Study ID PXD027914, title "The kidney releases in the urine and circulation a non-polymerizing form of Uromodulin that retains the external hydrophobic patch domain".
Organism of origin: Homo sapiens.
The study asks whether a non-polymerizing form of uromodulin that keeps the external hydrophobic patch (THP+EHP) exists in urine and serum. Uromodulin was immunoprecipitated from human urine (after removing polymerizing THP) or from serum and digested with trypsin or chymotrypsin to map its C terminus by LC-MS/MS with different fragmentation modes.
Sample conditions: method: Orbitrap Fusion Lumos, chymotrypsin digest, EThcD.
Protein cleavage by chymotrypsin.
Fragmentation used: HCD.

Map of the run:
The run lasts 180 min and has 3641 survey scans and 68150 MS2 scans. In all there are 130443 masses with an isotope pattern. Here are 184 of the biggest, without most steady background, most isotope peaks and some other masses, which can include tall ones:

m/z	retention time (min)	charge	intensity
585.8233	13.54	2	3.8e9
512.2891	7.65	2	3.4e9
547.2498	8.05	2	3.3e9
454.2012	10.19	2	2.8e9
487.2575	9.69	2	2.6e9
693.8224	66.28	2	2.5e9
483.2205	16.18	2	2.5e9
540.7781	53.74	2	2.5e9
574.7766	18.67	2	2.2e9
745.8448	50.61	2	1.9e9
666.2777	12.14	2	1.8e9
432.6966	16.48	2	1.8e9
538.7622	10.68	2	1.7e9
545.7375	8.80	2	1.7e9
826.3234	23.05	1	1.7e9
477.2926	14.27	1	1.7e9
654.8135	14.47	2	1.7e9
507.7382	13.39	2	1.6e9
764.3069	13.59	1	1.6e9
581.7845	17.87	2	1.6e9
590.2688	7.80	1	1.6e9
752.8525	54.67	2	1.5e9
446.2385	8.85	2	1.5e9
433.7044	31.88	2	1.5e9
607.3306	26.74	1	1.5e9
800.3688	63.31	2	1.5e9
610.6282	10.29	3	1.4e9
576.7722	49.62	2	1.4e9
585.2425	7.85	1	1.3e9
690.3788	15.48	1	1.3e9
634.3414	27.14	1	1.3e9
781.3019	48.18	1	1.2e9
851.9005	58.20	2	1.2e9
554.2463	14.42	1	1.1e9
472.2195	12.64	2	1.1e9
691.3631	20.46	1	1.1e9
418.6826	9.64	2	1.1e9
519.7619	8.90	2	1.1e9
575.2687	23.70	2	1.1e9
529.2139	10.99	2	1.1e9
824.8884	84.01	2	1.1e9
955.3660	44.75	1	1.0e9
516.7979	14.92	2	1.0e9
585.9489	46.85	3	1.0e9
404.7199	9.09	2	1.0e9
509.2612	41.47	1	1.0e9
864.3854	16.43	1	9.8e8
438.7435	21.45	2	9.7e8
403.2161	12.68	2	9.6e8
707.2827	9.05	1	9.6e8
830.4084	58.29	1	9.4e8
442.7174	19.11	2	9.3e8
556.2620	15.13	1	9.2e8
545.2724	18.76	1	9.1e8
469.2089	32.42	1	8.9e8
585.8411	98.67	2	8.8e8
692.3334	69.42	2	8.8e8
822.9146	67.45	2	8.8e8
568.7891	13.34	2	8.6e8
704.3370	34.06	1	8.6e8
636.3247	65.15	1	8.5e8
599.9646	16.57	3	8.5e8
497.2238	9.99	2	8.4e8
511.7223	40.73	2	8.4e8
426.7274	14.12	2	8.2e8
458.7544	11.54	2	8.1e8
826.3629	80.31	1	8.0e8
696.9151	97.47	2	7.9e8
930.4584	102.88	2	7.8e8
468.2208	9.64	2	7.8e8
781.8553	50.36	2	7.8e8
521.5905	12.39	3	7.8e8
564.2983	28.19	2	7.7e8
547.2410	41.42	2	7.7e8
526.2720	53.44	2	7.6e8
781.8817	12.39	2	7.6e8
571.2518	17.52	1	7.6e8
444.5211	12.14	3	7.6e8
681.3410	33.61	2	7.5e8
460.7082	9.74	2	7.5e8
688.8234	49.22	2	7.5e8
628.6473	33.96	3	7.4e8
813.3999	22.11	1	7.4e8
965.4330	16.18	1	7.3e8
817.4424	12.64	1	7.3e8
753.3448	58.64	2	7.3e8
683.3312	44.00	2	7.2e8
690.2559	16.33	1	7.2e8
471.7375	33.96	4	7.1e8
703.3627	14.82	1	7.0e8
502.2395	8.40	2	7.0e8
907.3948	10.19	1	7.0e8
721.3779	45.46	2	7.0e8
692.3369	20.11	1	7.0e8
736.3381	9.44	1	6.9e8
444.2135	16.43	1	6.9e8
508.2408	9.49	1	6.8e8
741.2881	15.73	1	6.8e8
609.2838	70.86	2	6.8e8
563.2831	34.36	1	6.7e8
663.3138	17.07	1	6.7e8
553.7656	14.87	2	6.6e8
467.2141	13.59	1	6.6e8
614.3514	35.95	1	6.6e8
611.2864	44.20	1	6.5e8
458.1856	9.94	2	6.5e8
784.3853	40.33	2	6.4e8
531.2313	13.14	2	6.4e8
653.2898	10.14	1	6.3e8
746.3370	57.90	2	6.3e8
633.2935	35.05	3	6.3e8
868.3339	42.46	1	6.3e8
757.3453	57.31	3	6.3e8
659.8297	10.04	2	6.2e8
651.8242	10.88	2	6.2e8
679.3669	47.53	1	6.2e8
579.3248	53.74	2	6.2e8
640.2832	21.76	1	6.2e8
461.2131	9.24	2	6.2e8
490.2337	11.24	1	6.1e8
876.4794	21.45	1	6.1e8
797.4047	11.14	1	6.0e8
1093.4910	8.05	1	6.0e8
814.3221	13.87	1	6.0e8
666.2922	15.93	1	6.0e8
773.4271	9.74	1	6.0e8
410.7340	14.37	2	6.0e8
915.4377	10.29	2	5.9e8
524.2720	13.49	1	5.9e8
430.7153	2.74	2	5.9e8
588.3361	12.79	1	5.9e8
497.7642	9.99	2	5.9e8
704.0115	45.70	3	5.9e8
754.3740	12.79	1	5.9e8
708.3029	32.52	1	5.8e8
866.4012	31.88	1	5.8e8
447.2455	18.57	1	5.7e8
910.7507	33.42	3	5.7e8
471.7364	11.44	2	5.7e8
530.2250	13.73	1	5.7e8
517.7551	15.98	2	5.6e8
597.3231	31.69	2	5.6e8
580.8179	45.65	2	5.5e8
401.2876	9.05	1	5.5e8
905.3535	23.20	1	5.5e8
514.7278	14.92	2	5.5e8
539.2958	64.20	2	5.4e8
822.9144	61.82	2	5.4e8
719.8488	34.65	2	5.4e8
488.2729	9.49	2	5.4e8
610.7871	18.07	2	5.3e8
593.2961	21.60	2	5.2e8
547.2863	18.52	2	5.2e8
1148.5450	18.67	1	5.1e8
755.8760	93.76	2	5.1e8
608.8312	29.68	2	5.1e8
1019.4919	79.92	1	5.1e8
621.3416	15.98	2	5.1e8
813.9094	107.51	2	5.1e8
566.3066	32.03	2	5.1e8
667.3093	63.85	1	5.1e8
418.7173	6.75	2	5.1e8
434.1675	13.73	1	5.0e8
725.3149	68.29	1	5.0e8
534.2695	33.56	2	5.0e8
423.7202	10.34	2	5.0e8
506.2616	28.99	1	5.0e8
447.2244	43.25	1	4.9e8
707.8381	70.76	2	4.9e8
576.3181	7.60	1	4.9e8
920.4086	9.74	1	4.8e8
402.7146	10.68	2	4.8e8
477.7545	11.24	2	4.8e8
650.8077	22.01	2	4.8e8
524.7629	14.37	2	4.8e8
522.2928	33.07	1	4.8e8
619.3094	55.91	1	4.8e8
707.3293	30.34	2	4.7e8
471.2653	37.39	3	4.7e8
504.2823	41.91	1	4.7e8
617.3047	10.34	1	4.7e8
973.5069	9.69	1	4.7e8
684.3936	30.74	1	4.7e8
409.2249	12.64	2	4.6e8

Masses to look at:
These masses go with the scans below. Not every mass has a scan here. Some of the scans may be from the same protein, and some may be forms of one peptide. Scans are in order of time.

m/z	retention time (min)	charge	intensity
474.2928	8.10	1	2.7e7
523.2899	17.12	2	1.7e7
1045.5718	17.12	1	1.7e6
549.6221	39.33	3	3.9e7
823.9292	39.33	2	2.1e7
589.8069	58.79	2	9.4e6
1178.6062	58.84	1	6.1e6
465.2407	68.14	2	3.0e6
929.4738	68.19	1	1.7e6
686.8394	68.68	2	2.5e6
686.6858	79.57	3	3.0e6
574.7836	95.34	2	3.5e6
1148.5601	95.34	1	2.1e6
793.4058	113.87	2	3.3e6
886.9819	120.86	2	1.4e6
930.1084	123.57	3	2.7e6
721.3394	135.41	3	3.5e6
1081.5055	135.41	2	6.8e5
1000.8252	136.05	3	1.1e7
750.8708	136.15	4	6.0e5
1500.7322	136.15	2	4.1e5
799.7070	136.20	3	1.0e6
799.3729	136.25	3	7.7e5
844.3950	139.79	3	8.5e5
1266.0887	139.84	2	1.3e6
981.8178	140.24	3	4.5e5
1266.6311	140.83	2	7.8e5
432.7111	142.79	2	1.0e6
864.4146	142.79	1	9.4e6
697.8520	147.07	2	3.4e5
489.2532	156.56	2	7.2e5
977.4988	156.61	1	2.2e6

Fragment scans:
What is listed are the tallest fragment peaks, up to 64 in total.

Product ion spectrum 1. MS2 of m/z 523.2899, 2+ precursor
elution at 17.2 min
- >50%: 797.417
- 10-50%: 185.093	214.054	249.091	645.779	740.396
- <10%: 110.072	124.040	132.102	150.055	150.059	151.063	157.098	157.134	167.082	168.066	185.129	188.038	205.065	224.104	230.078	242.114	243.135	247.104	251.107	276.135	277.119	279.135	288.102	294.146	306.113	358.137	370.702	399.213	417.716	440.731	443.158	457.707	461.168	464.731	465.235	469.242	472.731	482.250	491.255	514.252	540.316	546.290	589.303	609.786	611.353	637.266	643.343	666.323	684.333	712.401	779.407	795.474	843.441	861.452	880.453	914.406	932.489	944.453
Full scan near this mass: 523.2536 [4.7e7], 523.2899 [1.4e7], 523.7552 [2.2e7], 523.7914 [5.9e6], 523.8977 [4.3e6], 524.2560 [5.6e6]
Possible peptides:
* IASGKPVAATM (very likely, 90%)
Protein: Betaine--homocysteine S-methyltransferase 1 (BHMT, Q93088)
Matched peaks:
* 150.059 = y(1)
* 157.134 = a(2)
* 185.129 = b(2)
* 251.107 = y(2)
* 589.303 = y(6)
* 795.474 = b(9)
* 843.441 = y(9)-H2O
* 861.452 = y(9)
* 932.489 = y(10)

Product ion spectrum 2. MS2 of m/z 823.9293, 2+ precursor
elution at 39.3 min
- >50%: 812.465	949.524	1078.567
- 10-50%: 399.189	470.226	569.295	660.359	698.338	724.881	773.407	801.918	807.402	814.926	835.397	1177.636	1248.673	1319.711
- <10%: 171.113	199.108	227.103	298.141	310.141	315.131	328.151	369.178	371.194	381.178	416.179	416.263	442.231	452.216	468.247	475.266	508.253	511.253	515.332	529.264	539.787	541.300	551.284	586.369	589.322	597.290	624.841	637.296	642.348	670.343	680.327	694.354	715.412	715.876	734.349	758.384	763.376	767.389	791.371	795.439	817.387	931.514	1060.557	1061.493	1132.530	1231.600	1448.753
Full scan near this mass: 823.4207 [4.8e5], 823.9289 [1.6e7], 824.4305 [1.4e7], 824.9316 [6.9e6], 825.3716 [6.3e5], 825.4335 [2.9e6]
Possible peptides:
* TPEAAVEHPEAVRQL (near certain, 99%)
Protein: Betaine--homocysteine S-methyltransferase 1 (BHMT, Q93088)
Matched peaks:
* 171.113 = a(2)
* 199.108 = b(2)
* 227.103 = internal PE
* 298.141 = internal PEA
* 310.141 = b(3)-H2O
* 328.151 = b(3)
* 369.178 = internal PEAA
* 371.194 = a(4)
* 381.178 = b(4)-H2O
* 399.189 = b(4)
* 416.263 = y(3)
* 442.231 = a(5)
* 452.216 = b(5)-H2O
* 468.247 = internal PEAAV
* 470.226 = b(5)
* 475.266 = y(8)^2+
* 515.332 = y(4)
* 539.787 = y(9)^2+
* 541.300 = a(6)
* 551.284 = b(6)-H2O
* 569.295 = b(6)
* 586.369 = y(5)
* 589.322 = y(10)^2+
* 597.290 = internal PEAAVE
* 624.841 = y(11)^2+
* 660.359 = y(12)^2+
* 670.343 = a(7)
* 680.327 = b(7)-H2O
* 694.354 = b(13)^2+
* 698.338 = b(7)
* 715.412 = y(6)
* 715.876 = y(13)-H2O^2+
* 724.881 = y(13)^2+
* 758.384 = b(14)^2+
* 773.407 = y(14)^2+
* 795.439 = y(7)-NH3
* 807.402 = a(8)
* 812.465 = y(7)
* 814.926 = prec-H2O^2+
* 817.387 = b(8)-H2O
* 835.397 = b(8)
* 931.514 = y(8)-H2O
* 949.524 = y(8)
* 1060.557 = y(9)-H2O
* 1061.493 = b(10)
* 1078.567 = y(9)
* 1132.530 = b(11)
* 1177.636 = y(10)
* 1231.600 = b(12)
* 1248.673 = y(11)
* 1319.711 = y(12)
* 1448.753 = y(13)

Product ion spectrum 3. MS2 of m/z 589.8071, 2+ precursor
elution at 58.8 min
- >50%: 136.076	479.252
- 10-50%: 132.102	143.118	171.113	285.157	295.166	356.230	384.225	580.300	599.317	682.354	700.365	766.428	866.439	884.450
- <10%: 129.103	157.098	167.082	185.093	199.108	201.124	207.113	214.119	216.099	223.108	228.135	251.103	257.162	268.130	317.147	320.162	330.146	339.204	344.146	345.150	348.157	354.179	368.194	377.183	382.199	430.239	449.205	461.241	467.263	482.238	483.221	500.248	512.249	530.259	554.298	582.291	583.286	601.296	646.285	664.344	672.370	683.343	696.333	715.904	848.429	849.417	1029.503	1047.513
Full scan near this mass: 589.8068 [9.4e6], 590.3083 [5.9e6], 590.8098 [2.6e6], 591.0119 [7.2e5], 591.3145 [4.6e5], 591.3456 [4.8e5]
Possible peptides:
* VAGGVSQTPSYL (near certain, 99%)
Protein: Betaine--homocysteine S-methyltransferase 1 (BHMT, Q93088)
Matched peaks:
* 129.103 = internal GV-CO
* 132.102 = y(1)
* 136.076 = immonium Y
* 143.118 = a(2)
* 157.098 = internal GV
* 167.082 = internal PS-H2O
* 171.113 = b(2)
* 185.093 = internal PS
* 199.108 = internal TP
* 214.119 = internal GGV
* 216.099 = internal SQ
* 223.108 = internal SY-CO
* 228.135 = b(3)
* 251.103 = internal SY
* 257.162 = a(4)
* 285.157 = b(4)
* 295.166 = y(2)
* 317.147 = internal SQT
* 330.146 = internal PSY-H2O
* 348.157 = internal PSY
* 356.230 = a(5)
* 382.199 = y(3)
* 384.225 = b(5)
* 449.205 = internal TPSY
* 461.241 = y(4)-H2O
* 479.252 = y(4)
* 580.300 = y(5)
* 582.291 = b(7)-NH3
* 599.317 = b(7)
* 672.370 = a(8)
* 682.354 = b(8)-H2O
* 683.343 = b(8)-NH3
* 700.365 = b(8)
* 866.439 = b(10)-H2O
* 884.450 = b(10)
* 1029.503 = b(11)-H2O
* 1047.513 = b(11)

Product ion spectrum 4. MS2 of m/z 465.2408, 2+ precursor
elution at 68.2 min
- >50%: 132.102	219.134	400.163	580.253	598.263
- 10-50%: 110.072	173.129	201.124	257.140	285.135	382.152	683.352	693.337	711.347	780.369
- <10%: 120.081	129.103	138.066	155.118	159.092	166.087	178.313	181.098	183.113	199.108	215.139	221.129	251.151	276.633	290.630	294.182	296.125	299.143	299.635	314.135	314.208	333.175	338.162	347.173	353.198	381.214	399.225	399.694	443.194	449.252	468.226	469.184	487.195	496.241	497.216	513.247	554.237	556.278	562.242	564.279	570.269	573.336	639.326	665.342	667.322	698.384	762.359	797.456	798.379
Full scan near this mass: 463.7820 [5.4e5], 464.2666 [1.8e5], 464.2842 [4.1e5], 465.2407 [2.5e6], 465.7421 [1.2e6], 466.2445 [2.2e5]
Possible peptides:
* HFDPTISL (near certain, 99%)
Protein: Betaine--homocysteine S-methyltransferase 1 (BHMT, Q93088)
Matched peaks:
* 110.072 = immonium H
* 120.081 = immonium F
* 132.102 = y(1)
* 181.098 = internal PT-H2O
* 199.108 = internal PT
* 201.124 = y(2)-H2O
* 215.139 = internal TI
* 219.134 = y(2)
* 257.140 = a(2)
* 285.135 = b(2)
* 290.630 = b(5)-H2O^2+
* 296.125 = internal DPT-H2O
* 299.635 = b(5)^2+
* 314.135 = internal DPT
* 314.208 = y(3)-H2O
* 347.173 = b(6)-H2O^2+
* 382.152 = b(3)-H2O
* 399.225 = internal PTIS
* 399.694 = b(7)^2+
* 400.163 = b(3)
* 497.216 = b(4)
* 570.269 = a(5)
* 580.253 = b(5)-H2O
* 598.263 = b(5)
* 683.352 = a(6)
* 693.337 = b(6)-H2O
* 711.347 = b(6)
* 780.369 = b(7)-H2O
* 798.379 = b(7)

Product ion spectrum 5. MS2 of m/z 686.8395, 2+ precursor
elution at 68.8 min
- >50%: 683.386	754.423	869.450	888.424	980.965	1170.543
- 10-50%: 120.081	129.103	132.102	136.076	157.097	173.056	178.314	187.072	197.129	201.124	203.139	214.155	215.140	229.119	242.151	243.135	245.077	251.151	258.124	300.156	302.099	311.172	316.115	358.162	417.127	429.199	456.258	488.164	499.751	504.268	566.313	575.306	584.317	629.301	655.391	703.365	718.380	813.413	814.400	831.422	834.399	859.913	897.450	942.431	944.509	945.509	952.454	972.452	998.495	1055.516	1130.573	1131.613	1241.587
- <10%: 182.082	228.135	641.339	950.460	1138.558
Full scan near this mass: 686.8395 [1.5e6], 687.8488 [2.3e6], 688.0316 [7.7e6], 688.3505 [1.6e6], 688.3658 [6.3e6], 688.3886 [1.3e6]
Possible peptides:
* DIARQVADEGDAL (near certain, 99%)
Protein: Betaine--homocysteine S-methyltransferase 1 (BHMT, Q93088)
Matched peaks:
* 132.102 = y(1)
* 201.124 = a(2)
* 203.139 = y(2)
* 229.119 = b(2)
* 300.156 = b(3)
* 302.099 = internal DEG
* 316.115 = internal ADE
* 417.127 = internal DEGD
* 456.258 = b(4)
* 499.751 = b(9)^2+
* 584.317 = b(5)
* 655.391 = a(6)
* 683.386 = b(6)
* 754.423 = b(7)
* 869.450 = b(8)
* 998.495 = b(9)
* 1055.516 = b(10)
* 1170.543 = b(11)
* 1241.587 = b(12)

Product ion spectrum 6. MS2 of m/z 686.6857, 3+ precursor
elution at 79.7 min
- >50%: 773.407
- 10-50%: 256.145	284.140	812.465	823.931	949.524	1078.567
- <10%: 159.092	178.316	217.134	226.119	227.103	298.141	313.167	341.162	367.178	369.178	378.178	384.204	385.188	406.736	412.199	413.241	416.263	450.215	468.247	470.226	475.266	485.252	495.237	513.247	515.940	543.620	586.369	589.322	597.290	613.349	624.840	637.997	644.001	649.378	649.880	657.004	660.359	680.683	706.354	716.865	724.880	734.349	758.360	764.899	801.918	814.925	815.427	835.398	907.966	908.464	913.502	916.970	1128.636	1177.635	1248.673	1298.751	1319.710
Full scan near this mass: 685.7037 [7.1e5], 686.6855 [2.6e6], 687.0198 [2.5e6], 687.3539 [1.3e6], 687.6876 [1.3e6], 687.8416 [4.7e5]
Relative to scan 2, this peptide measures about 411.19 Da heavier. Recurring here: that scan's y(10), y(10)^2+, y(11), y(11)^2+, y(12), y(12)^2+, y(13)^2+ and y(14)^2+.
Possible peptides:
* AGPWTPEAAVEHPEAVRQL (near certain, 99%)
Protein: Betaine--homocysteine S-methyltransferase 1 (BHMT, Q93088)
Matched peaks:
* 159.092 = immonium W
* 226.119 = b(3)
* 227.103 = internal PE
* 256.145 = internal PW-CO
* 284.140 = internal PW
* 298.141 = internal PEA
* 341.162 = internal GPW
* 367.178 = internal PWT-H2O
* 369.178 = internal PEAA
* 384.204 = a(4)
* 385.188 = internal PWT
* 406.736 = y(7)^2+
* 412.199 = b(4)
* 416.263 = y(3)
* 468.247 = internal PEAAV
* 475.266 = y(8)^2+
* 485.252 = a(5)
* 495.237 = b(5)-H2O
* 513.247 = b(5)
* 586.369 = y(5)
* 589.322 = y(10)^2+
* 597.290 = internal PEAAVE
* 624.840 = y(11)^2+
* 644.001 = y(17)^3+
* 660.359 = y(12)^2+
* 680.683 = prec-H2O^3+
* 724.880 = y(13)^2+
* 764.899 = y(14)-NH3^2+
* 773.407 = y(14)^2+
* 812.465 = y(7)
* 814.925 = y(15)-H2O^2+
* 815.427 = y(15)-H2O^2+ isotope
* 823.931 = y(15)^2+
* 907.966 = y(16)-H2O^2+
* 908.464 = y(16)-NH3^2+
* 916.970 = y(16)^2+
* 949.524 = y(8)
* 1078.567 = y(9)
* 1177.635 = y(10)
* 1248.673 = y(11)
* 1319.710 = y(12)

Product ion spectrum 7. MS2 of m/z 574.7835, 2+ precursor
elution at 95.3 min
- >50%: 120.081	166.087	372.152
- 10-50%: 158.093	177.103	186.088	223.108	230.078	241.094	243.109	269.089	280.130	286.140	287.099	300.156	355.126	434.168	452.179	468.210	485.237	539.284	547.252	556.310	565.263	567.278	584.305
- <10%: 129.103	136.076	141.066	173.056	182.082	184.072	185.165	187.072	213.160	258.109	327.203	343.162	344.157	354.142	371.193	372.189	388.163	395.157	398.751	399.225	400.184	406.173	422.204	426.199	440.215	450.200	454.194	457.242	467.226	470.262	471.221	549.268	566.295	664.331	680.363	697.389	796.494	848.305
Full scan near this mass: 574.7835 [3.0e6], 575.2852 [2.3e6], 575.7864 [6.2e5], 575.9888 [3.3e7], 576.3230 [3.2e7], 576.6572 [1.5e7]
Possible peptides:
* NAGEIVIGDGGF (near certain, 99%)
Protein: Betaine--homocysteine S-methyltransferase 1 (BHMT, Q93088)
Matched peaks:
* 120.081 = immonium F
* 158.093 = a(2)
* 166.087 = y(1)
* 173.056 = internal GD
* 185.165 = internal IV-CO
* 186.088 = b(2)
* 187.072 = internal GE
* 213.160 = internal IV
* 223.108 = y(2)
* 230.078 = internal GDG
* 243.109 = b(3)
* 258.109 = internal AGE
* 280.130 = y(3)
* 286.140 = internal IGD
* 287.099 = internal GDGG
* 300.156 = internal GEI
* 343.162 = internal IGDG
* 344.157 = a(4)
* 354.142 = b(4)-H2O
* 355.126 = b(4)-NH3
* 371.193 = internal AGEI
* 372.152 = b(4)
* 395.157 = y(4)
* 399.225 = internal GEIV
* 434.168 = y(5)-H2O
* 452.179 = y(5)
* 457.242 = a(5)
* 467.226 = b(5)-H2O
* 468.210 = b(5)-NH3
* 485.237 = b(5)
* 547.252 = y(6)-H2O
* 556.310 = a(6)
* 565.263 = y(6)
* 566.295 = b(6)-H2O
* 567.278 = b(6)-NH3
* 584.305 = b(6)
* 664.331 = y(7)
* 680.363 = b(7)-NH3
* 697.389 = b(7)

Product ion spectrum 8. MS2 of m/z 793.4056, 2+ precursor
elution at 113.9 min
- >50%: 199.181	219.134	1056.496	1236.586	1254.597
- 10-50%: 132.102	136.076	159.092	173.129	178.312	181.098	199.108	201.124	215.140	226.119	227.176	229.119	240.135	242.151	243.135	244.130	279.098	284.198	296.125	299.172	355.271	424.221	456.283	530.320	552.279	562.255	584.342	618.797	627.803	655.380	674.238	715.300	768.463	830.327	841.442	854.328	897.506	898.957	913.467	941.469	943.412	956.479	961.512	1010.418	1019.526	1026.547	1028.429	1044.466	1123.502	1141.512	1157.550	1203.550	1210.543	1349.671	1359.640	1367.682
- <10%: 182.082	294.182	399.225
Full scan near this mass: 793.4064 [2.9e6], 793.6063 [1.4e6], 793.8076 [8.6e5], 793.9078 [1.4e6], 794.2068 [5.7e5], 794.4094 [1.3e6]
Relative to scan 4, this peptide measures about 656.33 Da heavier. The peaks in common include scan 4's y(1) and y(2). Moved by the same mass, divided by the ion's charge: that scan's b(2) to 941.469 (b(8) here), b(3) to 1056.496 (b(9) here), b(5) to 1254.597 (b(11) here), b(5)^2+ to 627.803 (b(11)^2+ here), b(6) to 1367.682 (b(12) here).
Possible peptides:
* IIGVNC[Carbamidomethyl]HFDPTISL (near certain, 99%)
Protein: Betaine--homocysteine S-methyltransferase 1 (BHMT, Q93088)
Matched peaks:
* 132.102 = y(1)
* 181.098 = internal PT-H2O
* 199.108 = internal PT
* 199.181 = a(2)
* 201.124 = y(2)-H2O
* 215.140 = internal TI
* 219.134 = y(2)
* 227.176 = b(2)
* 284.198 = b(3)
* 399.225 = internal PTIS
* 530.320 = y(5)
* 618.797 = b(11)-H2O^2+
* 627.803 = b(11)^2+
* 941.469 = b(8)
* 1056.496 = b(9)
* 1203.550 = y(10)
* 1236.586 = b(11)-H2O
* 1254.597 = b(11)
* 1349.671 = b(12)-H2O
* 1359.640 = y(12)
* 1367.682 = b(12)

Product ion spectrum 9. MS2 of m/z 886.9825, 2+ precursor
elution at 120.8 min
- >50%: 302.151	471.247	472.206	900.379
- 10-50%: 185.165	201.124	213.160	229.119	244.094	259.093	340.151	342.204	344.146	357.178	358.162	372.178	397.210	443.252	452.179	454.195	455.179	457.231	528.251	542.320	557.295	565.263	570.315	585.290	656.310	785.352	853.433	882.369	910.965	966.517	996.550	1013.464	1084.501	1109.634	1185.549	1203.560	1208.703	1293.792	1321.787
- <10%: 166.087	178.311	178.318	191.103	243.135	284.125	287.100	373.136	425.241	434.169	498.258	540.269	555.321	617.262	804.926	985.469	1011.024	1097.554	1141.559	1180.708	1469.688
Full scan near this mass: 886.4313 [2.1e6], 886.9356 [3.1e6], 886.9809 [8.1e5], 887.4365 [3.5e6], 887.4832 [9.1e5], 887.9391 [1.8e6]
Relative to scan 7, this peptide measures about 624.40 Da heavier. Recurring here: scan 7's y(1), y(5) and y(6). Moved by the same mass: that scan's b(4) to 996.550 (b(9) here), b(5) to 1109.634 (b(10) here), b(6) to 1208.703 (b(11) here), b(7) to 1321.787 (b(12) here).
Possible peptides:
* ILERLNAGEIVIGDGGF (very likely, 90%)
Protein: Betaine--homocysteine S-methyltransferase 1 (BHMT, Q93088)
Matched peaks:
* 166.087 = y(1)
* 434.169 = y(5)-H2O
* 452.179 = y(5)
* 555.321 = b(10)^2+
* 565.263 = y(6)
* 996.550 = b(9)
* 1109.634 = b(10)
* 1180.708 = a(11)
* 1208.703 = b(11)
* 1293.792 = a(12)
* 1321.787 = b(12)

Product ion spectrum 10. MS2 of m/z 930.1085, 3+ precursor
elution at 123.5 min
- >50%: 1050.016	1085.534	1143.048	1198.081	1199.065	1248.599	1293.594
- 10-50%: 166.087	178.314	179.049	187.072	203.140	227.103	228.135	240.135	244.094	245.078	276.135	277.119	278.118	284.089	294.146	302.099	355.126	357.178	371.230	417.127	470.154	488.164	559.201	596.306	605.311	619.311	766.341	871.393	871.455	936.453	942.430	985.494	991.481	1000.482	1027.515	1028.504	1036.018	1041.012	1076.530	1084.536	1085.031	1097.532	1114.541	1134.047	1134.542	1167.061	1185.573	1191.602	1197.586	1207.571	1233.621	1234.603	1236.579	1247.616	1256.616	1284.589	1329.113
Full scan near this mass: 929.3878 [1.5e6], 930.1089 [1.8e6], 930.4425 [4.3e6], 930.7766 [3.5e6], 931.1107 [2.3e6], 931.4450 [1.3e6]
Possible peptides:
* EKISGQEVNEAAC[Carbamidomethyl]DIARQVADEGDAL (near certain, 99%)
Protein: Betaine--homocysteine S-methyltransferase 1 (BHMT, Q93088)
Matched peaks:
* 187.072 = internal AD
* 203.140 = y(2)
* 228.135 = internal QV
* 240.135 = b(2)-H2O
* 244.094 = internal NE
* 245.078 = internal DE
* 284.089 = internal DEG-H2O
* 302.099 = internal DEG
* 357.178 = y(4)-H2O
* 371.230 = b(3)
* 417.127 = internal DEGD
* 766.341 = b(14)^2+
* 871.455 = b(8)
* 936.453 = b(17)^2+
* 985.494 = b(9)
* 991.481 = b(18)-H2O^2+
* 1000.482 = b(18)^2+
* 1041.012 = b(19)-H2O^2+
* 1050.016 = b(19)^2+
* 1076.530 = b(20)-H2O^2+
* 1085.534 = b(20)^2+
* 1114.541 = b(10)
* 1134.047 = b(21)-H2O^2+
* 1134.542 = b(21)-NH3^2+
* 1143.048 = b(21)^2+
* 1185.573 = b(11)
* 1199.065 = b(22)-NH3^2+
* 1207.571 = b(22)^2+
* 1256.616 = b(12)
* 1284.589 = b(24)-H2O^2+
* 1293.594 = b(24)^2+
* 1329.113 = b(25)^2+

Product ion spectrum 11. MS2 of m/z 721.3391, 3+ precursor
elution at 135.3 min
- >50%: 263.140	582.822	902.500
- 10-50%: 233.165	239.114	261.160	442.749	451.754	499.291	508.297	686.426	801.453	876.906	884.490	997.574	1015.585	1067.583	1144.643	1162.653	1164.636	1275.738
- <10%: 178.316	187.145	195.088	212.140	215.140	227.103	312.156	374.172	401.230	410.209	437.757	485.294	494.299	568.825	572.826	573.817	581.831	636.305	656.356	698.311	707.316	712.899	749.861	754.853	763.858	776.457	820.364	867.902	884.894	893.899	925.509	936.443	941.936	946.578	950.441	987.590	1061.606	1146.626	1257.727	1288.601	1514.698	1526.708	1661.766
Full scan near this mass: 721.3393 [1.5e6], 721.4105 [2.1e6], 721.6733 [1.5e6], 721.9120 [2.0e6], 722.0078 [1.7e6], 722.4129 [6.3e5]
Possible peptides:
* HTPDC[Carbamidomethyl]NKQGFIDLPEFPF (very likely, 90%)
Protein: Betaine--homocysteine S-methyltransferase 1 (BHMT, Q93088)
Matched peaks:
* 239.114 = b(2)
* 263.140 = y(2)
* 374.172 = internal PEF
* 410.209 = y(3)
* 636.305 = y(5)
* 698.311 = b(12)-H2O^2+
* 707.316 = b(12)^2+
* 754.853 = b(13)-H2O^2+
* 763.858 = b(13)^2+
* 867.902 = b(15)-H2O^2+
* 876.906 = b(15)^2+
* 941.936 = b(16)-NH3^2+
* 950.441 = b(16)^2+
* 1526.708 = b(13)

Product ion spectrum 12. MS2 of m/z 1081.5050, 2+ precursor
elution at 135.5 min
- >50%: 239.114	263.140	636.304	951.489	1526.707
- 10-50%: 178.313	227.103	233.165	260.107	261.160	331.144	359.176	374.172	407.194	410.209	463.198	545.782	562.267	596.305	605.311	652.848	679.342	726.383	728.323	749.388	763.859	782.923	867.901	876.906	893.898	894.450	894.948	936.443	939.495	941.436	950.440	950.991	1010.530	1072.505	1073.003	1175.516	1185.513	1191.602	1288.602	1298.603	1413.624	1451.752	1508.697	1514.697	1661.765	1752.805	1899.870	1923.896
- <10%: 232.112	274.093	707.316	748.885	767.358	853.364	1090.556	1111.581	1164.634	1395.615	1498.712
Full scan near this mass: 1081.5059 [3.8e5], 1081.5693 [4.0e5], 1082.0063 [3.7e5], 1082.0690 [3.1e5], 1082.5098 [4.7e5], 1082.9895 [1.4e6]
Same neutral mass as scan 11, at another charge and at about the same time. The peaks in common include scan 11's b(12)^2+, b(13), b(13)^2+, b(15)^2+, b(16)^2+, y(2), y(3) and y(5).
Possible peptides:
* HTPDC[Carbamidomethyl]NKQGFIDLPEFPF (very likely, 90%)
Protein: Betaine--homocysteine S-methyltransferase 1 (BHMT, Q93088)
Matched peaks:
* 227.103 = internal PE
* 233.165 = internal FI-CO
* 239.114 = b(2)
* 261.160 = internal FI
* 263.140 = y(2)
* 374.172 = internal PEF
* 410.209 = y(3)
* 636.304 = y(5)
* 707.316 = b(12)^2+
* 749.388 = y(6)
* 763.859 = b(13)^2+
* 853.364 = b(7)
* 867.901 = b(15)-H2O^2+
* 876.906 = b(15)^2+
* 941.436 = b(16)-H2O^2+
* 950.440 = b(16)^2+
* 1072.505 = prec-H2O^2+
* 1073.003 = prec-NH3^2+
* 1185.513 = b(10)
* 1298.603 = b(11)
* 1395.615 = b(12)-H2O
* 1413.624 = b(12)
* 1498.712 = a(13)
* 1508.697 = b(13)-H2O
* 1526.707 = b(13)
* 1752.805 = b(15)
* 1899.870 = b(16)
* 1923.896 = y(16)

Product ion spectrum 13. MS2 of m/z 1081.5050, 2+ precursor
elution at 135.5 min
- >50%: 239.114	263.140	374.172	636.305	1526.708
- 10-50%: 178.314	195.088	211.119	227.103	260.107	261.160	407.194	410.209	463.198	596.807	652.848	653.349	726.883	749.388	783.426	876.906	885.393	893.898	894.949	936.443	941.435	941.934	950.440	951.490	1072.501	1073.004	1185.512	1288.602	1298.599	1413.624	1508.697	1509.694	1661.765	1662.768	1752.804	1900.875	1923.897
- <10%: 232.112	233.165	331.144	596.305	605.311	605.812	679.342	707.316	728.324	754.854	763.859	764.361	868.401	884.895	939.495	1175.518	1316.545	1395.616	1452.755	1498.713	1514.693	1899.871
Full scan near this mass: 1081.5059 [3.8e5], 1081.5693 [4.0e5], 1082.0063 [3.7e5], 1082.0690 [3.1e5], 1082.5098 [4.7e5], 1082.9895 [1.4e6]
Same precursor as scan 12 and at about the same time. The peaks in common include scan 12's b(15)^2+, b(16), b(16)^2+, y(2), y(3), y(5), y(6) and y(16).
Possible peptides:
* HTPDC[Carbamidomethyl]NKQGFIDLPEFPF (very likely, 90%)
Protein: Betaine--homocysteine S-methyltransferase 1 (BHMT, Q93088)
Matched peaks:
* 211.119 = a(2)
* 227.103 = internal PE
* 233.165 = internal FI-CO
* 239.114 = b(2)
* 261.160 = internal FI
* 263.140 = y(2)
* 374.172 = internal PEF
* 410.209 = y(3)
* 636.305 = y(5)
* 707.316 = b(12)^2+
* 749.388 = y(6)
* 754.854 = b(13)-H2O^2+
* 763.859 = b(13)^2+
* 764.361 = b(13)^2+ isotope
* 868.401 = b(15)-NH3^2+
* 876.906 = b(15)^2+
* 941.435 = b(16)-H2O^2+
* 941.934 = b(16)-NH3^2+
* 950.440 = b(16)^2+
* 1072.501 = prec-H2O^2+
* 1073.004 = prec-H2O^2+ isotope
* 1185.512 = b(10)
* 1298.599 = b(11)
* 1395.616 = b(12)-H2O
* 1413.624 = b(12)
* 1498.713 = a(13)
* 1508.697 = b(13)-H2O
* 1509.694 = b(13)-NH3
* 1526.708 = b(13)
* 1752.804 = b(15)
* 1899.871 = b(16)
* 1900.875 = b(16) isotope
* 1923.897 = y(16)

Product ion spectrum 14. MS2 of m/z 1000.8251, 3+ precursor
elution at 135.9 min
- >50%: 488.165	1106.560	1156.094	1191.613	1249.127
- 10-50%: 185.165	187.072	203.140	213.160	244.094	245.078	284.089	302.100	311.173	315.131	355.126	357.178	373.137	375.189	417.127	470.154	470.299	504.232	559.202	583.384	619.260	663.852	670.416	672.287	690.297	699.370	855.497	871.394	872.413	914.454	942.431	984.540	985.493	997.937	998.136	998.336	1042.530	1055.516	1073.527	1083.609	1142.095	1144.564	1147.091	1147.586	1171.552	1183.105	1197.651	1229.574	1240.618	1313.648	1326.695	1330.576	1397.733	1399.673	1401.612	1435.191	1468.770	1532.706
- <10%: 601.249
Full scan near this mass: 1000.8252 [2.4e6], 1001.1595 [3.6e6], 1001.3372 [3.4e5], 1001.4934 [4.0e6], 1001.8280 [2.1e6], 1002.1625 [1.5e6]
Relative to scan 10, this peptide measures about 212.15 Da heavier. Shared peaks include that scan's y(2). Shifted by that mass: scan 10's b(3) to 583.384 (b(5) here), b(8) to 1083.609 (b(10) here), b(9) to 1197.651 (b(11) here), b(10) to 1326.695 (b(12) here), b(11) to 1397.733 (b(13) here).
Possible peptides:
* VLEKISGQEVNEAAC[Carbamidomethyl]DIARQVADEGDAL (near certain, 99%)
Protein: Betaine--homocysteine S-methyltransferase 1 (BHMT, Q93088)
Matched peaks:
* 185.165 = a(2)
* 187.072 = internal AD
* 203.140 = y(2)
* 213.160 = b(2)
* 244.094 = internal NE
* 245.078 = internal DE
* 284.089 = internal DEG-H2O
* 302.100 = internal DEG
* 315.131 = internal GQE
* 357.178 = y(4)-H2O
* 373.137 = internal ADEG
* 375.189 = y(4)
* 417.127 = internal DEGD
* 470.299 = b(4)
* 504.232 = y(5)
* 583.384 = b(5)
* 601.249 = y(6)-H2O
* 619.260 = y(6)
* 663.852 = b(12)^2+
* 670.416 = b(6)
* 672.287 = y(7)-H2O
* 690.297 = y(7)
* 699.370 = b(13)^2+
* 855.497 = b(8)
* 872.413 = b(16)^2+
* 984.540 = b(9)
* 1042.530 = b(19)^2+
* 1055.516 = y(10)-H2O
* 1073.527 = y(10)
* 1083.609 = b(10)
* 1106.560 = b(20)^2+
* 1144.564 = y(11)
* 1147.091 = b(21)-H2O^2+
* 1147.586 = b(21)-NH3^2+
* 1156.094 = b(21)^2+
* 1183.105 = b(22)-NH3^2+
* 1191.613 = b(22)^2+
* 1197.651 = b(11)
* 1240.618 = y(12)-NH3
* 1249.127 = b(23)^2+
* 1313.648 = b(24)^2+
* 1326.695 = b(12)
* 1397.733 = b(13)
* 1399.673 = b(26)^2+
* 1435.191 = b(27)^2+
* 1468.770 = b(14)
* 1532.706 = y(14)

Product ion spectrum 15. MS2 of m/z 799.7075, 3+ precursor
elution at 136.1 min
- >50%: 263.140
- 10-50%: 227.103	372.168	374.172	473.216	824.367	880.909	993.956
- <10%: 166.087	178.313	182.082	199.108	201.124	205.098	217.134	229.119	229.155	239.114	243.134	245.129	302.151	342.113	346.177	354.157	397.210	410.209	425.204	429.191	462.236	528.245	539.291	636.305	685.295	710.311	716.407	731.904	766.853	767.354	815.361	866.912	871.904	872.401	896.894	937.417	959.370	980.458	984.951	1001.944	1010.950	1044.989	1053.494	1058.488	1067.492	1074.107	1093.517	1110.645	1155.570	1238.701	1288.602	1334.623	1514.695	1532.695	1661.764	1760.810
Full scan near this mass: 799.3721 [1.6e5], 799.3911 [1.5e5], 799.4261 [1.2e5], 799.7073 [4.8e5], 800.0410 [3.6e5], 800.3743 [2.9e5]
Possible peptides:
* AYHTPDC[Carbamidomethyl]NKQGFIDLPEFPF at M+1 (near certain, 99%)
Protein: Betaine--homocysteine S-methyltransferase 1 (BHMT, Q93088)
Matched peaks:
* 166.087 = y(1)
* 199.108 = internal TP
* 201.124 = internal ID-CO
* 205.098 = internal GF
* 227.103 = internal PE
* 229.119 = internal ID
* 239.114 = internal HT
* 245.129 = y(2)-H2O
* 263.140 = y(2)
* 354.157 = b(3)-H2O
* 372.168 = b(3)
* 374.172 = internal PEF
* 410.209 = y(3)
* 473.216 = b(4)
* 636.305 = y(5)
* 685.295 = b(6)
* 710.311 = b(12)^2+
* 766.853 = b(13)^2+
* 767.354 = b(13)^2+ isotope
* 815.361 = b(14)-H2O^2+
* 824.367 = b(14)^2+
* 871.904 = b(15)-H2O^2+
* 872.401 = b(15)-NH3^2+
* 880.909 = b(15)^2+
* 959.370 = b(8)
* 984.951 = b(17)-H2O^2+
* 993.956 = b(17)^2+
* 1058.488 = b(18)-H2O^2+
* 1067.492 = b(18)^2+
* 1514.695 = b(13)-H2O
* 1532.695 = b(13)
* 1760.810 = b(15)

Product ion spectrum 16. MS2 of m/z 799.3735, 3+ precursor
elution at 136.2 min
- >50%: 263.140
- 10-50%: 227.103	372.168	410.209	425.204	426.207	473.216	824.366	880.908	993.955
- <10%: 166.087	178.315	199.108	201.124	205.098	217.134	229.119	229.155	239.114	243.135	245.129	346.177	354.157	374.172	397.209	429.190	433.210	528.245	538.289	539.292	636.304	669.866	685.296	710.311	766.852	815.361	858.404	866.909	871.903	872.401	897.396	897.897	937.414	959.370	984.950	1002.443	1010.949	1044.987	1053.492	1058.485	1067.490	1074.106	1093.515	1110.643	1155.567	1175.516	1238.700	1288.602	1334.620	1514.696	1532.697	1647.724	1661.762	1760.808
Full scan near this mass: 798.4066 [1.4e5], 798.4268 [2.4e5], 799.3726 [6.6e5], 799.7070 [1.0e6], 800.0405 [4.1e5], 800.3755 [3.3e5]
Against scan 11, this peptide measures about 234.10 Da heavier. Recurring here: scan 11's y(2), y(3) and y(5). Shifted by that mass, divided by the ion's charge: that scan's b(2) to 473.216 (b(4) here), b(12)^2+ to 824.366 (b(14)^2+ here), b(13) to 1760.808 (b(15) here), b(13)^2+ to 880.908 (b(15)^2+ here), b(15)^2+ to 993.955 (b(17)^2+ here).
Possible peptides:
* AYHTPDC[Carbamidomethyl]NKQGFIDLPEFPF (near certain, 99%)
Protein: Betaine--homocysteine S-methyltransferase 1 (BHMT, Q93088)
Matched peaks:
* 166.087 = y(1)
* 199.108 = internal TP
* 201.124 = internal ID-CO
* 205.098 = internal GF
* 227.103 = internal PE
* 229.119 = internal ID
* 239.114 = internal HT
* 245.129 = y(2)-H2O
* 263.140 = y(2)
* 354.157 = b(3)-H2O
* 372.168 = b(3)
* 374.172 = internal PEF
* 410.209 = y(3)
* 433.210 = internal GFID
* 473.216 = b(4)
* 636.304 = y(5)
* 685.296 = b(6)
* 710.311 = b(12)^2+
* 766.852 = b(13)^2+
* 815.361 = b(14)-H2O^2+
* 824.366 = b(14)^2+
* 871.903 = b(15)-H2O^2+
* 872.401 = b(15)-NH3^2+
* 880.908 = b(15)^2+
* 959.370 = b(8)
* 984.950 = b(17)-H2O^2+
* 993.955 = b(17)^2+
* 1058.485 = b(18)-H2O^2+
* 1067.490 = b(18)^2+
* 1514.696 = b(13)-H2O
* 1532.697 = b(13)
* 1647.724 = b(14)
* 1760.808 = b(15)

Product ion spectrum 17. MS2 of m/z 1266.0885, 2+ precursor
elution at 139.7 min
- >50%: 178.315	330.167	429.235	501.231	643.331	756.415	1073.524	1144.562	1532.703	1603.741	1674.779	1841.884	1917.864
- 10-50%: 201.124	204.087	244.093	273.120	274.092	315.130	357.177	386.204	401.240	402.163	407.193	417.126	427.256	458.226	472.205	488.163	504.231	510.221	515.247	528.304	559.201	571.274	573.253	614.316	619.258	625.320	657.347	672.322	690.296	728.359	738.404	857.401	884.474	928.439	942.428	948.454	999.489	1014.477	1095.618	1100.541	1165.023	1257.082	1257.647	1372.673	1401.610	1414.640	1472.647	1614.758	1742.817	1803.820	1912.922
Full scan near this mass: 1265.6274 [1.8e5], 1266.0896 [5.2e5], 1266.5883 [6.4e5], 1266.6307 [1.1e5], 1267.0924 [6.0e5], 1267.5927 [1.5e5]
Compared with scan 10, the neutral mass is about 257.14 Da lighter. Moved by the same mass, divided by the ion's charge: that scan's b(8) to 614.316 (b(6) here), b(9) to 728.359 (b(7) here), b(10) to 857.401 (b(8) here), b(11) to 928.439 (b(9) here), b(21)^2+ to 1014.477 (b(19)^2+ here).
Possible peptides:
* ISGQEVNEAAC[Carbamidomethyl]DIARQVADEGDAL (near certain, 99%)
Protein: Betaine--homocysteine S-methyltransferase 1 (BHMT, Q93088)
Matched peaks:
* 201.124 = b(2)
* 244.093 = internal NE
* 273.120 = internal SGQ
* 315.130 = internal GQE
* 357.177 = y(4)-H2O
* 386.204 = b(4)
* 402.163 = internal SGQE
* 417.126 = internal DEGD
* 472.205 = internal EVNE
* 504.231 = y(5)
* 515.247 = b(5)
* 614.316 = b(6)
* 619.258 = y(6)
* 690.296 = y(7)
* 728.359 = b(7)
* 857.401 = b(8)
* 928.439 = b(9)
* 948.454 = b(18)-NH3^2+
* 1014.477 = b(19)^2+
* 1073.524 = y(10)
* 1144.562 = y(11)
* 1165.023 = b(22)^2+
* 1257.082 = prec-H2O^2+
* 1257.647 = y(12)
* 1372.673 = y(13)
* 1532.703 = y(14)
* 1603.741 = y(15)
* 1614.758 = b(15)
* 1674.779 = y(16)
* 1742.817 = b(16)
* 1803.820 = y(17)
* 1841.884 = b(17)
* 1912.922 = b(18)
* 1917.864 = y(18)

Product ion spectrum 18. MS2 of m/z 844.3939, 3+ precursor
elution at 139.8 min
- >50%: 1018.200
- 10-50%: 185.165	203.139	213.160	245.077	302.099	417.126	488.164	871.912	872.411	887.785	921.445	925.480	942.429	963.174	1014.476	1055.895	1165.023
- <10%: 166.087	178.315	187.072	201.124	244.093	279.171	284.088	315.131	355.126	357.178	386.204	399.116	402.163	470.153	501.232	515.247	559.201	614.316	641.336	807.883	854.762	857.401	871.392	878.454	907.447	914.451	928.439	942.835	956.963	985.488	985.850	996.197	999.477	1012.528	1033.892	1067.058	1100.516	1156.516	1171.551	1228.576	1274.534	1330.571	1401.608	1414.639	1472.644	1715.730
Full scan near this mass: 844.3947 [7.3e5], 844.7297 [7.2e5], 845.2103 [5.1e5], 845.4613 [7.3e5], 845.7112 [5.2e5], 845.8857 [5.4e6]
Same neutral mass as scan 17, in a different charge state and at about the same time. The peaks in common include that scan's b(2), b(4), b(5), b(6), b(8), b(9), b(19)^2+ and b(22)^2+.
Possible peptides:
* ISGQEVNEAAC[Carbamidomethyl]DIARQVADEGDAL (near certain, 99%)
Protein: Betaine--homocysteine S-methyltransferase 1 (BHMT, Q93088)
Matched peaks:
* 201.124 = b(2)
* 203.139 = y(2)
* 244.093 = internal GDA
* 284.088 = internal DEG-H2O
* 302.099 = internal DEG
* 315.131 = internal GQE
* 357.178 = y(4)-H2O
* 386.204 = b(4)
* 402.163 = internal SGQE
* 417.126 = internal DEGD
* 515.247 = b(5)
* 614.316 = b(6)
* 807.883 = b(15)^2+
* 857.401 = b(8)
* 871.912 = b(16)^2+
* 872.411 = b(16)^2+ isotope
* 921.445 = b(17)^2+
* 928.439 = b(9)
* 956.963 = b(18)^2+
* 999.477 = b(10)
* 1014.476 = b(19)^2+
* 1156.516 = b(22)-NH3^2+
* 1165.023 = b(22)^2+
* 1274.534 = b(12)

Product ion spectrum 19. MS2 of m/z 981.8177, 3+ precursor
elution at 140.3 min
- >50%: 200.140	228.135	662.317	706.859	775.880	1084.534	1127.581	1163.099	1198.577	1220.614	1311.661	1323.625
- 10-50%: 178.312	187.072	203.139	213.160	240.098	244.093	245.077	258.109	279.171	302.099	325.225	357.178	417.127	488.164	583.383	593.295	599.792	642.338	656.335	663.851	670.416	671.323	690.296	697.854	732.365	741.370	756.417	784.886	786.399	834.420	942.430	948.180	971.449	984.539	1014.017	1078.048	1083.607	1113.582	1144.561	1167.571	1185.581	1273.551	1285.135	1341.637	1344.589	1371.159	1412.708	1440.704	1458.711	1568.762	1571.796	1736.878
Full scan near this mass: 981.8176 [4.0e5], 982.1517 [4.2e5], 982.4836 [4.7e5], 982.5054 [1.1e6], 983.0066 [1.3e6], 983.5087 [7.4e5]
Against scan 14, this peptide measures about 57.02 Da lighter. The peaks in common include that scan's b(5), b(6), b(9), b(10), b(12)^2+, y(2), y(7) and y(11). Moved by the same mass, divided by the ion's charge: that scan's b(19)^2+ to 1014.017, b(20)^2+ to 1078.048, b(21)^2+ to 1127.581, b(22)^2+ to 1163.099, b(23)^2+ to 1220.614.
Possible peptides:
* VLEKISGQEVNEAACDIARQVADEGDAL (near certain, 99%)
Protein: Betaine--homocysteine S-methyltransferase 1 (BHMT, Q93088)
Matched peaks:
* 203.139 = y(2)
* 213.160 = b(2)
* 244.093 = internal GDA
* 302.099 = internal DEG
* 357.178 = y(4)-H2O
* 417.127 = internal DEGD
* 583.383 = b(5)
* 663.851 = b(12)^2+
* 670.416 = b(6)
* 690.296 = y(7)
* 786.399 = b(15)^2+
* 971.449 = y(19)-H2O^2+
* 984.539 = b(9)
* 1014.017 = b(19)^2+
* 1078.048 = b(20)^2+
* 1083.607 = b(10)
* 1127.581 = b(21)^2+
* 1144.561 = y(11)
* 1163.099 = b(22)^2+
* 1220.614 = b(23)^2+
* 1285.135 = b(24)^2+
* 1371.159 = b(26)^2+

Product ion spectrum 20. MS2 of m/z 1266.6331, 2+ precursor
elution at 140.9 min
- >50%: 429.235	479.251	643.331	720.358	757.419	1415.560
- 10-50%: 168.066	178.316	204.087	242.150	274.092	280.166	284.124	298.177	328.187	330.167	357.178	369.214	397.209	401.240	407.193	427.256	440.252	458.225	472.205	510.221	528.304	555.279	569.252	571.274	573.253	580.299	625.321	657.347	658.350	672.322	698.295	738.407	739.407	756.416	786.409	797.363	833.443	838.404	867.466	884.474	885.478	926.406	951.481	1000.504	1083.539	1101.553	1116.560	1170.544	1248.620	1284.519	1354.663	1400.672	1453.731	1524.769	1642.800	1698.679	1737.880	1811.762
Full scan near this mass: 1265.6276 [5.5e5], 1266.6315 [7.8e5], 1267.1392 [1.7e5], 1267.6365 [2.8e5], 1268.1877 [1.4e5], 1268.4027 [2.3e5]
Against scan 3, this peptide measures about 1353.65 Da heavier. Shared peaks include scan 3's y(4) and y(5). Shifted by that mass: scan 3's b(2) to 1524.769 (b(15) here), b(5) to 1737.880 (b(18) here).
Possible peptides:
* DIARQVADEGDALVAGGVSQTPSYL (very likely, 90%)
Protein: Betaine--homocysteine S-methyltransferase 1 (BHMT, Q93088)
Matched peaks:
* 479.251 = y(4)
* 580.299 = y(5)
* 951.481 = y(9)
* 1170.544 = b(11)
* 1354.663 = b(13)
* 1453.731 = b(14)
* 1524.769 = b(15)
* 1737.880 = b(18)

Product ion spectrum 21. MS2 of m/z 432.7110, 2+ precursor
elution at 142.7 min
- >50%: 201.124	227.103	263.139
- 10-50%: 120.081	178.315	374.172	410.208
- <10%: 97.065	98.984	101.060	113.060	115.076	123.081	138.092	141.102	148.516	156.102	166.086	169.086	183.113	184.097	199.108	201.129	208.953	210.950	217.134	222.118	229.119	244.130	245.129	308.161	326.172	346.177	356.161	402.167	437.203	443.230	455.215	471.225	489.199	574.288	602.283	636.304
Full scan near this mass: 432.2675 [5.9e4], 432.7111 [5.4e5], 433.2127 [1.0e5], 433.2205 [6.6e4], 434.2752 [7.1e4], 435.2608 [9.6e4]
Against scan 12, this peptide measures about 1297.59 Da lighter. Shared peaks include that scan's y(2), y(3) and y(5). Shifted by that mass: that scan's b(13) to 229.119 (b(2) here), b(15) to 455.215 (b(4) here), b(16) to 602.283 (b(5) here).
Possible peptides:
* DLPEFPF (near certain, 99%)
Protein: Betaine--homocysteine S-methyltransferase 1 (BHMT, Q93088)
Matched peaks:
* 120.081 = immonium F
* 166.086 = y(1)
* 199.108 = internal PE-CO
* 201.124 = a(2)
* 227.103 = internal PE
* 229.119 = b(2)
* 245.129 = y(2)-H2O
* 263.139 = y(2)
* 308.161 = b(3)-H2O
* 326.172 = b(3)
* 356.161 = internal PEF-H2O
* 374.172 = internal PEF
* 410.208 = y(3)
* 437.203 = b(4)-H2O
* 455.215 = b(4)
* 471.225 = internal PEFP
* 574.288 = a(5)
* 602.283 = b(5)
* 636.304 = y(5)

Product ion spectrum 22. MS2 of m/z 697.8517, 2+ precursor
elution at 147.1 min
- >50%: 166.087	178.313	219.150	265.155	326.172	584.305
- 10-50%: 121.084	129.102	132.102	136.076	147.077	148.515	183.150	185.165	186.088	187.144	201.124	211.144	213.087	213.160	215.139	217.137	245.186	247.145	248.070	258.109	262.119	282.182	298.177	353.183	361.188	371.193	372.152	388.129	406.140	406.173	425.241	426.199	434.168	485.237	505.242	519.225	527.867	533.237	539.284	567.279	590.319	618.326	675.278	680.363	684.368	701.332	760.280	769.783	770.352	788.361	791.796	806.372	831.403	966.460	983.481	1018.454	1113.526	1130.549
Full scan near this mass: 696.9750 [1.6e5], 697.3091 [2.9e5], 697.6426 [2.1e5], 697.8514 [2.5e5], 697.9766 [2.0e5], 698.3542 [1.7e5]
Relative to scan 7, the neutral mass is about 246.14 Da heavier. The peaks in common include that scan's b(2), b(4), b(5), b(6) and y(1).
Possible peptides:
* NAGEIVIGDGGFVF (near certain, 99%)
Protein: Betaine--homocysteine S-methyltransferase 1 (BHMT, Q93088)
Matched peaks:
* 166.087 = y(1)
* 186.088 = b(2)
* 247.145 = y(2)-H2O
* 258.109 = internal AGE
* 262.119 = internal GGF
* 265.155 = y(2)
* 361.188 = internal GGFV
* 371.193 = internal AGEI
* 372.152 = b(4)
* 485.237 = b(5)
* 567.279 = b(6)-NH3
* 584.305 = b(6)
* 680.363 = b(7)-NH3
* 966.460 = b(11)-NH3
* 983.481 = b(11)
* 1113.526 = b(12)-NH3
* 1130.549 = b(12)

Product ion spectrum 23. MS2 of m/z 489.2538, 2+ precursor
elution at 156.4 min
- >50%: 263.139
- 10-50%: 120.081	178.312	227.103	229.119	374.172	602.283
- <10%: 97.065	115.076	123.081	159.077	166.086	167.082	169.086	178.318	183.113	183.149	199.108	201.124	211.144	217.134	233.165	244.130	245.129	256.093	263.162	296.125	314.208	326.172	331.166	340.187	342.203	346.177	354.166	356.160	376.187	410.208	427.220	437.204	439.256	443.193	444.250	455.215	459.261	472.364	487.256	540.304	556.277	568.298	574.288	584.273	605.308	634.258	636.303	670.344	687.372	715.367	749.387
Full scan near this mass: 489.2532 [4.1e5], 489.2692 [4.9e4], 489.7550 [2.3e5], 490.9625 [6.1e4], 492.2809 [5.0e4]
Relative to scan 21, this peptide measures about 113.09 Da heavier. Recurring here: that scan's y(1), y(2), y(3) and y(5). Shifted by that mass: scan 21's b(2) to 342.203 (b(3) here), b(3) to 439.256 (b(4) here), b(4) to 568.298 (b(5) here), b(5) to 715.367 (b(6) here).
Possible peptides:
* IDLPEFPF (near certain, 99%)
Protein: Betaine--homocysteine S-methyltransferase 1 (BHMT, Q93088)
Matched peaks:
* 120.081 = immonium F
* 166.086 = y(1)
* 183.149 = internal LP-CO
* 199.108 = internal PE-CO
* 201.124 = a(2)
* 211.144 = internal LP
* 227.103 = internal PE
* 229.119 = b(2)
* 245.129 = y(2)-H2O
* 263.139 = y(2)
* 314.208 = a(3)
* 326.172 = internal DLP
* 340.187 = internal LPE
* 342.203 = b(3)
* 356.160 = internal PEF-H2O
* 374.172 = internal PEF
* 410.208 = y(3)
* 439.256 = b(4)
* 455.215 = internal DLPE
* 487.256 = internal LPEF
* 540.304 = a(5)
* 568.298 = b(5)
* 636.303 = y(5)
* 687.372 = a(6)
* 715.367 = b(6)
* 749.387 = y(6)

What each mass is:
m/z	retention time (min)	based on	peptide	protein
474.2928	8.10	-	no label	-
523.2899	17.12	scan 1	IASGKPVAATM	BHMT
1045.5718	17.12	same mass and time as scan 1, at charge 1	IASGKPVAATM	BHMT
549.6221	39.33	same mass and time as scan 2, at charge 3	TPEAAVEHPEAVRQL	BHMT
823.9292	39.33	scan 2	TPEAAVEHPEAVRQL	BHMT
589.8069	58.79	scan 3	VAGGVSQTPSYL	BHMT
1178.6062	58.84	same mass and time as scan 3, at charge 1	VAGGVSQTPSYL	BHMT
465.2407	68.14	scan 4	HFDPTISL	BHMT
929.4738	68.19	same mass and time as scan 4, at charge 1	HFDPTISL	BHMT
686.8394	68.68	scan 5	DIARQVADEGDAL	BHMT
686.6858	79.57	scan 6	AGPWTPEAAVEHPEAVRQL	BHMT
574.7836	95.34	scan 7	NAGEIVIGDGGF	BHMT
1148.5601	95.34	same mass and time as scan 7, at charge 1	NAGEIVIGDGGF	BHMT
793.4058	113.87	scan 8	IIGVNC[Carbamidomethyl]HFDPTISL	BHMT
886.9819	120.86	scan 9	ILERLNAGEIVIGDGGF	BHMT
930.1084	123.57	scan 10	EKISGQEVNEAAC[Carbamidomethyl]DIARQVADEGDAL	BHMT
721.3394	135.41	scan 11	HTPDC[Carbamidomethyl]NKQGFIDLPEFPF	BHMT
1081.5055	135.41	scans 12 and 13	HTPDC[Carbamidomethyl]NKQGFIDLPEFPF	BHMT
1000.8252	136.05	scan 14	VLEKISGQEVNEAAC[Carbamidomethyl]DIARQVADEGDAL	BHMT
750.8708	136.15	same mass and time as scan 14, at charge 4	VLEKISGQEVNEAAC[Carbamidomethyl]DIARQVADEGDAL	BHMT
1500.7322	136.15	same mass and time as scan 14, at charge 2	VLEKISGQEVNEAAC[Carbamidomethyl]DIARQVADEGDAL	BHMT
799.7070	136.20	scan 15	AYHTPDC[Carbamidomethyl]NKQGFIDLPEFPF at M+1	BHMT
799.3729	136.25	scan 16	AYHTPDC[Carbamidomethyl]NKQGFIDLPEFPF	BHMT
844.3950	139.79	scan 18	ISGQEVNEAAC[Carbamidomethyl]DIARQVADEGDAL	BHMT
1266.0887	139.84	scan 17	ISGQEVNEAAC[Carbamidomethyl]DIARQVADEGDAL	BHMT
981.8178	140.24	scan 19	VLEKISGQEVNEAACDIARQVADEGDAL	BHMT
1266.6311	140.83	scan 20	DIARQVADEGDALVAGGVSQTPSYL	BHMT
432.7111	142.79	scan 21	DLPEFPF	BHMT
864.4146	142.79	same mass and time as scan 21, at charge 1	DLPEFPF	BHMT
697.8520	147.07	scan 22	NAGEIVIGDGGFVF	BHMT
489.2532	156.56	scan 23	IDLPEFPF	BHMT
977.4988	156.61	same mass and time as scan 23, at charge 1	IDLPEFPF	BHMT

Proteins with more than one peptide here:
- Scans 1, 2, 3, 4, 5, 6, 7, 8, 9, 10, 11, 12, 13, 14, 15, 16, 17, 18, 19, 20, 21, 22 and 23: 18 peptides of Betaine--homocysteine S-methyltransferase 1 (BHMT, Q93088). These scans cover residues 13-31, 41-59, 90-129, 175-185, 212-225 and 250-269 of its 406 residues.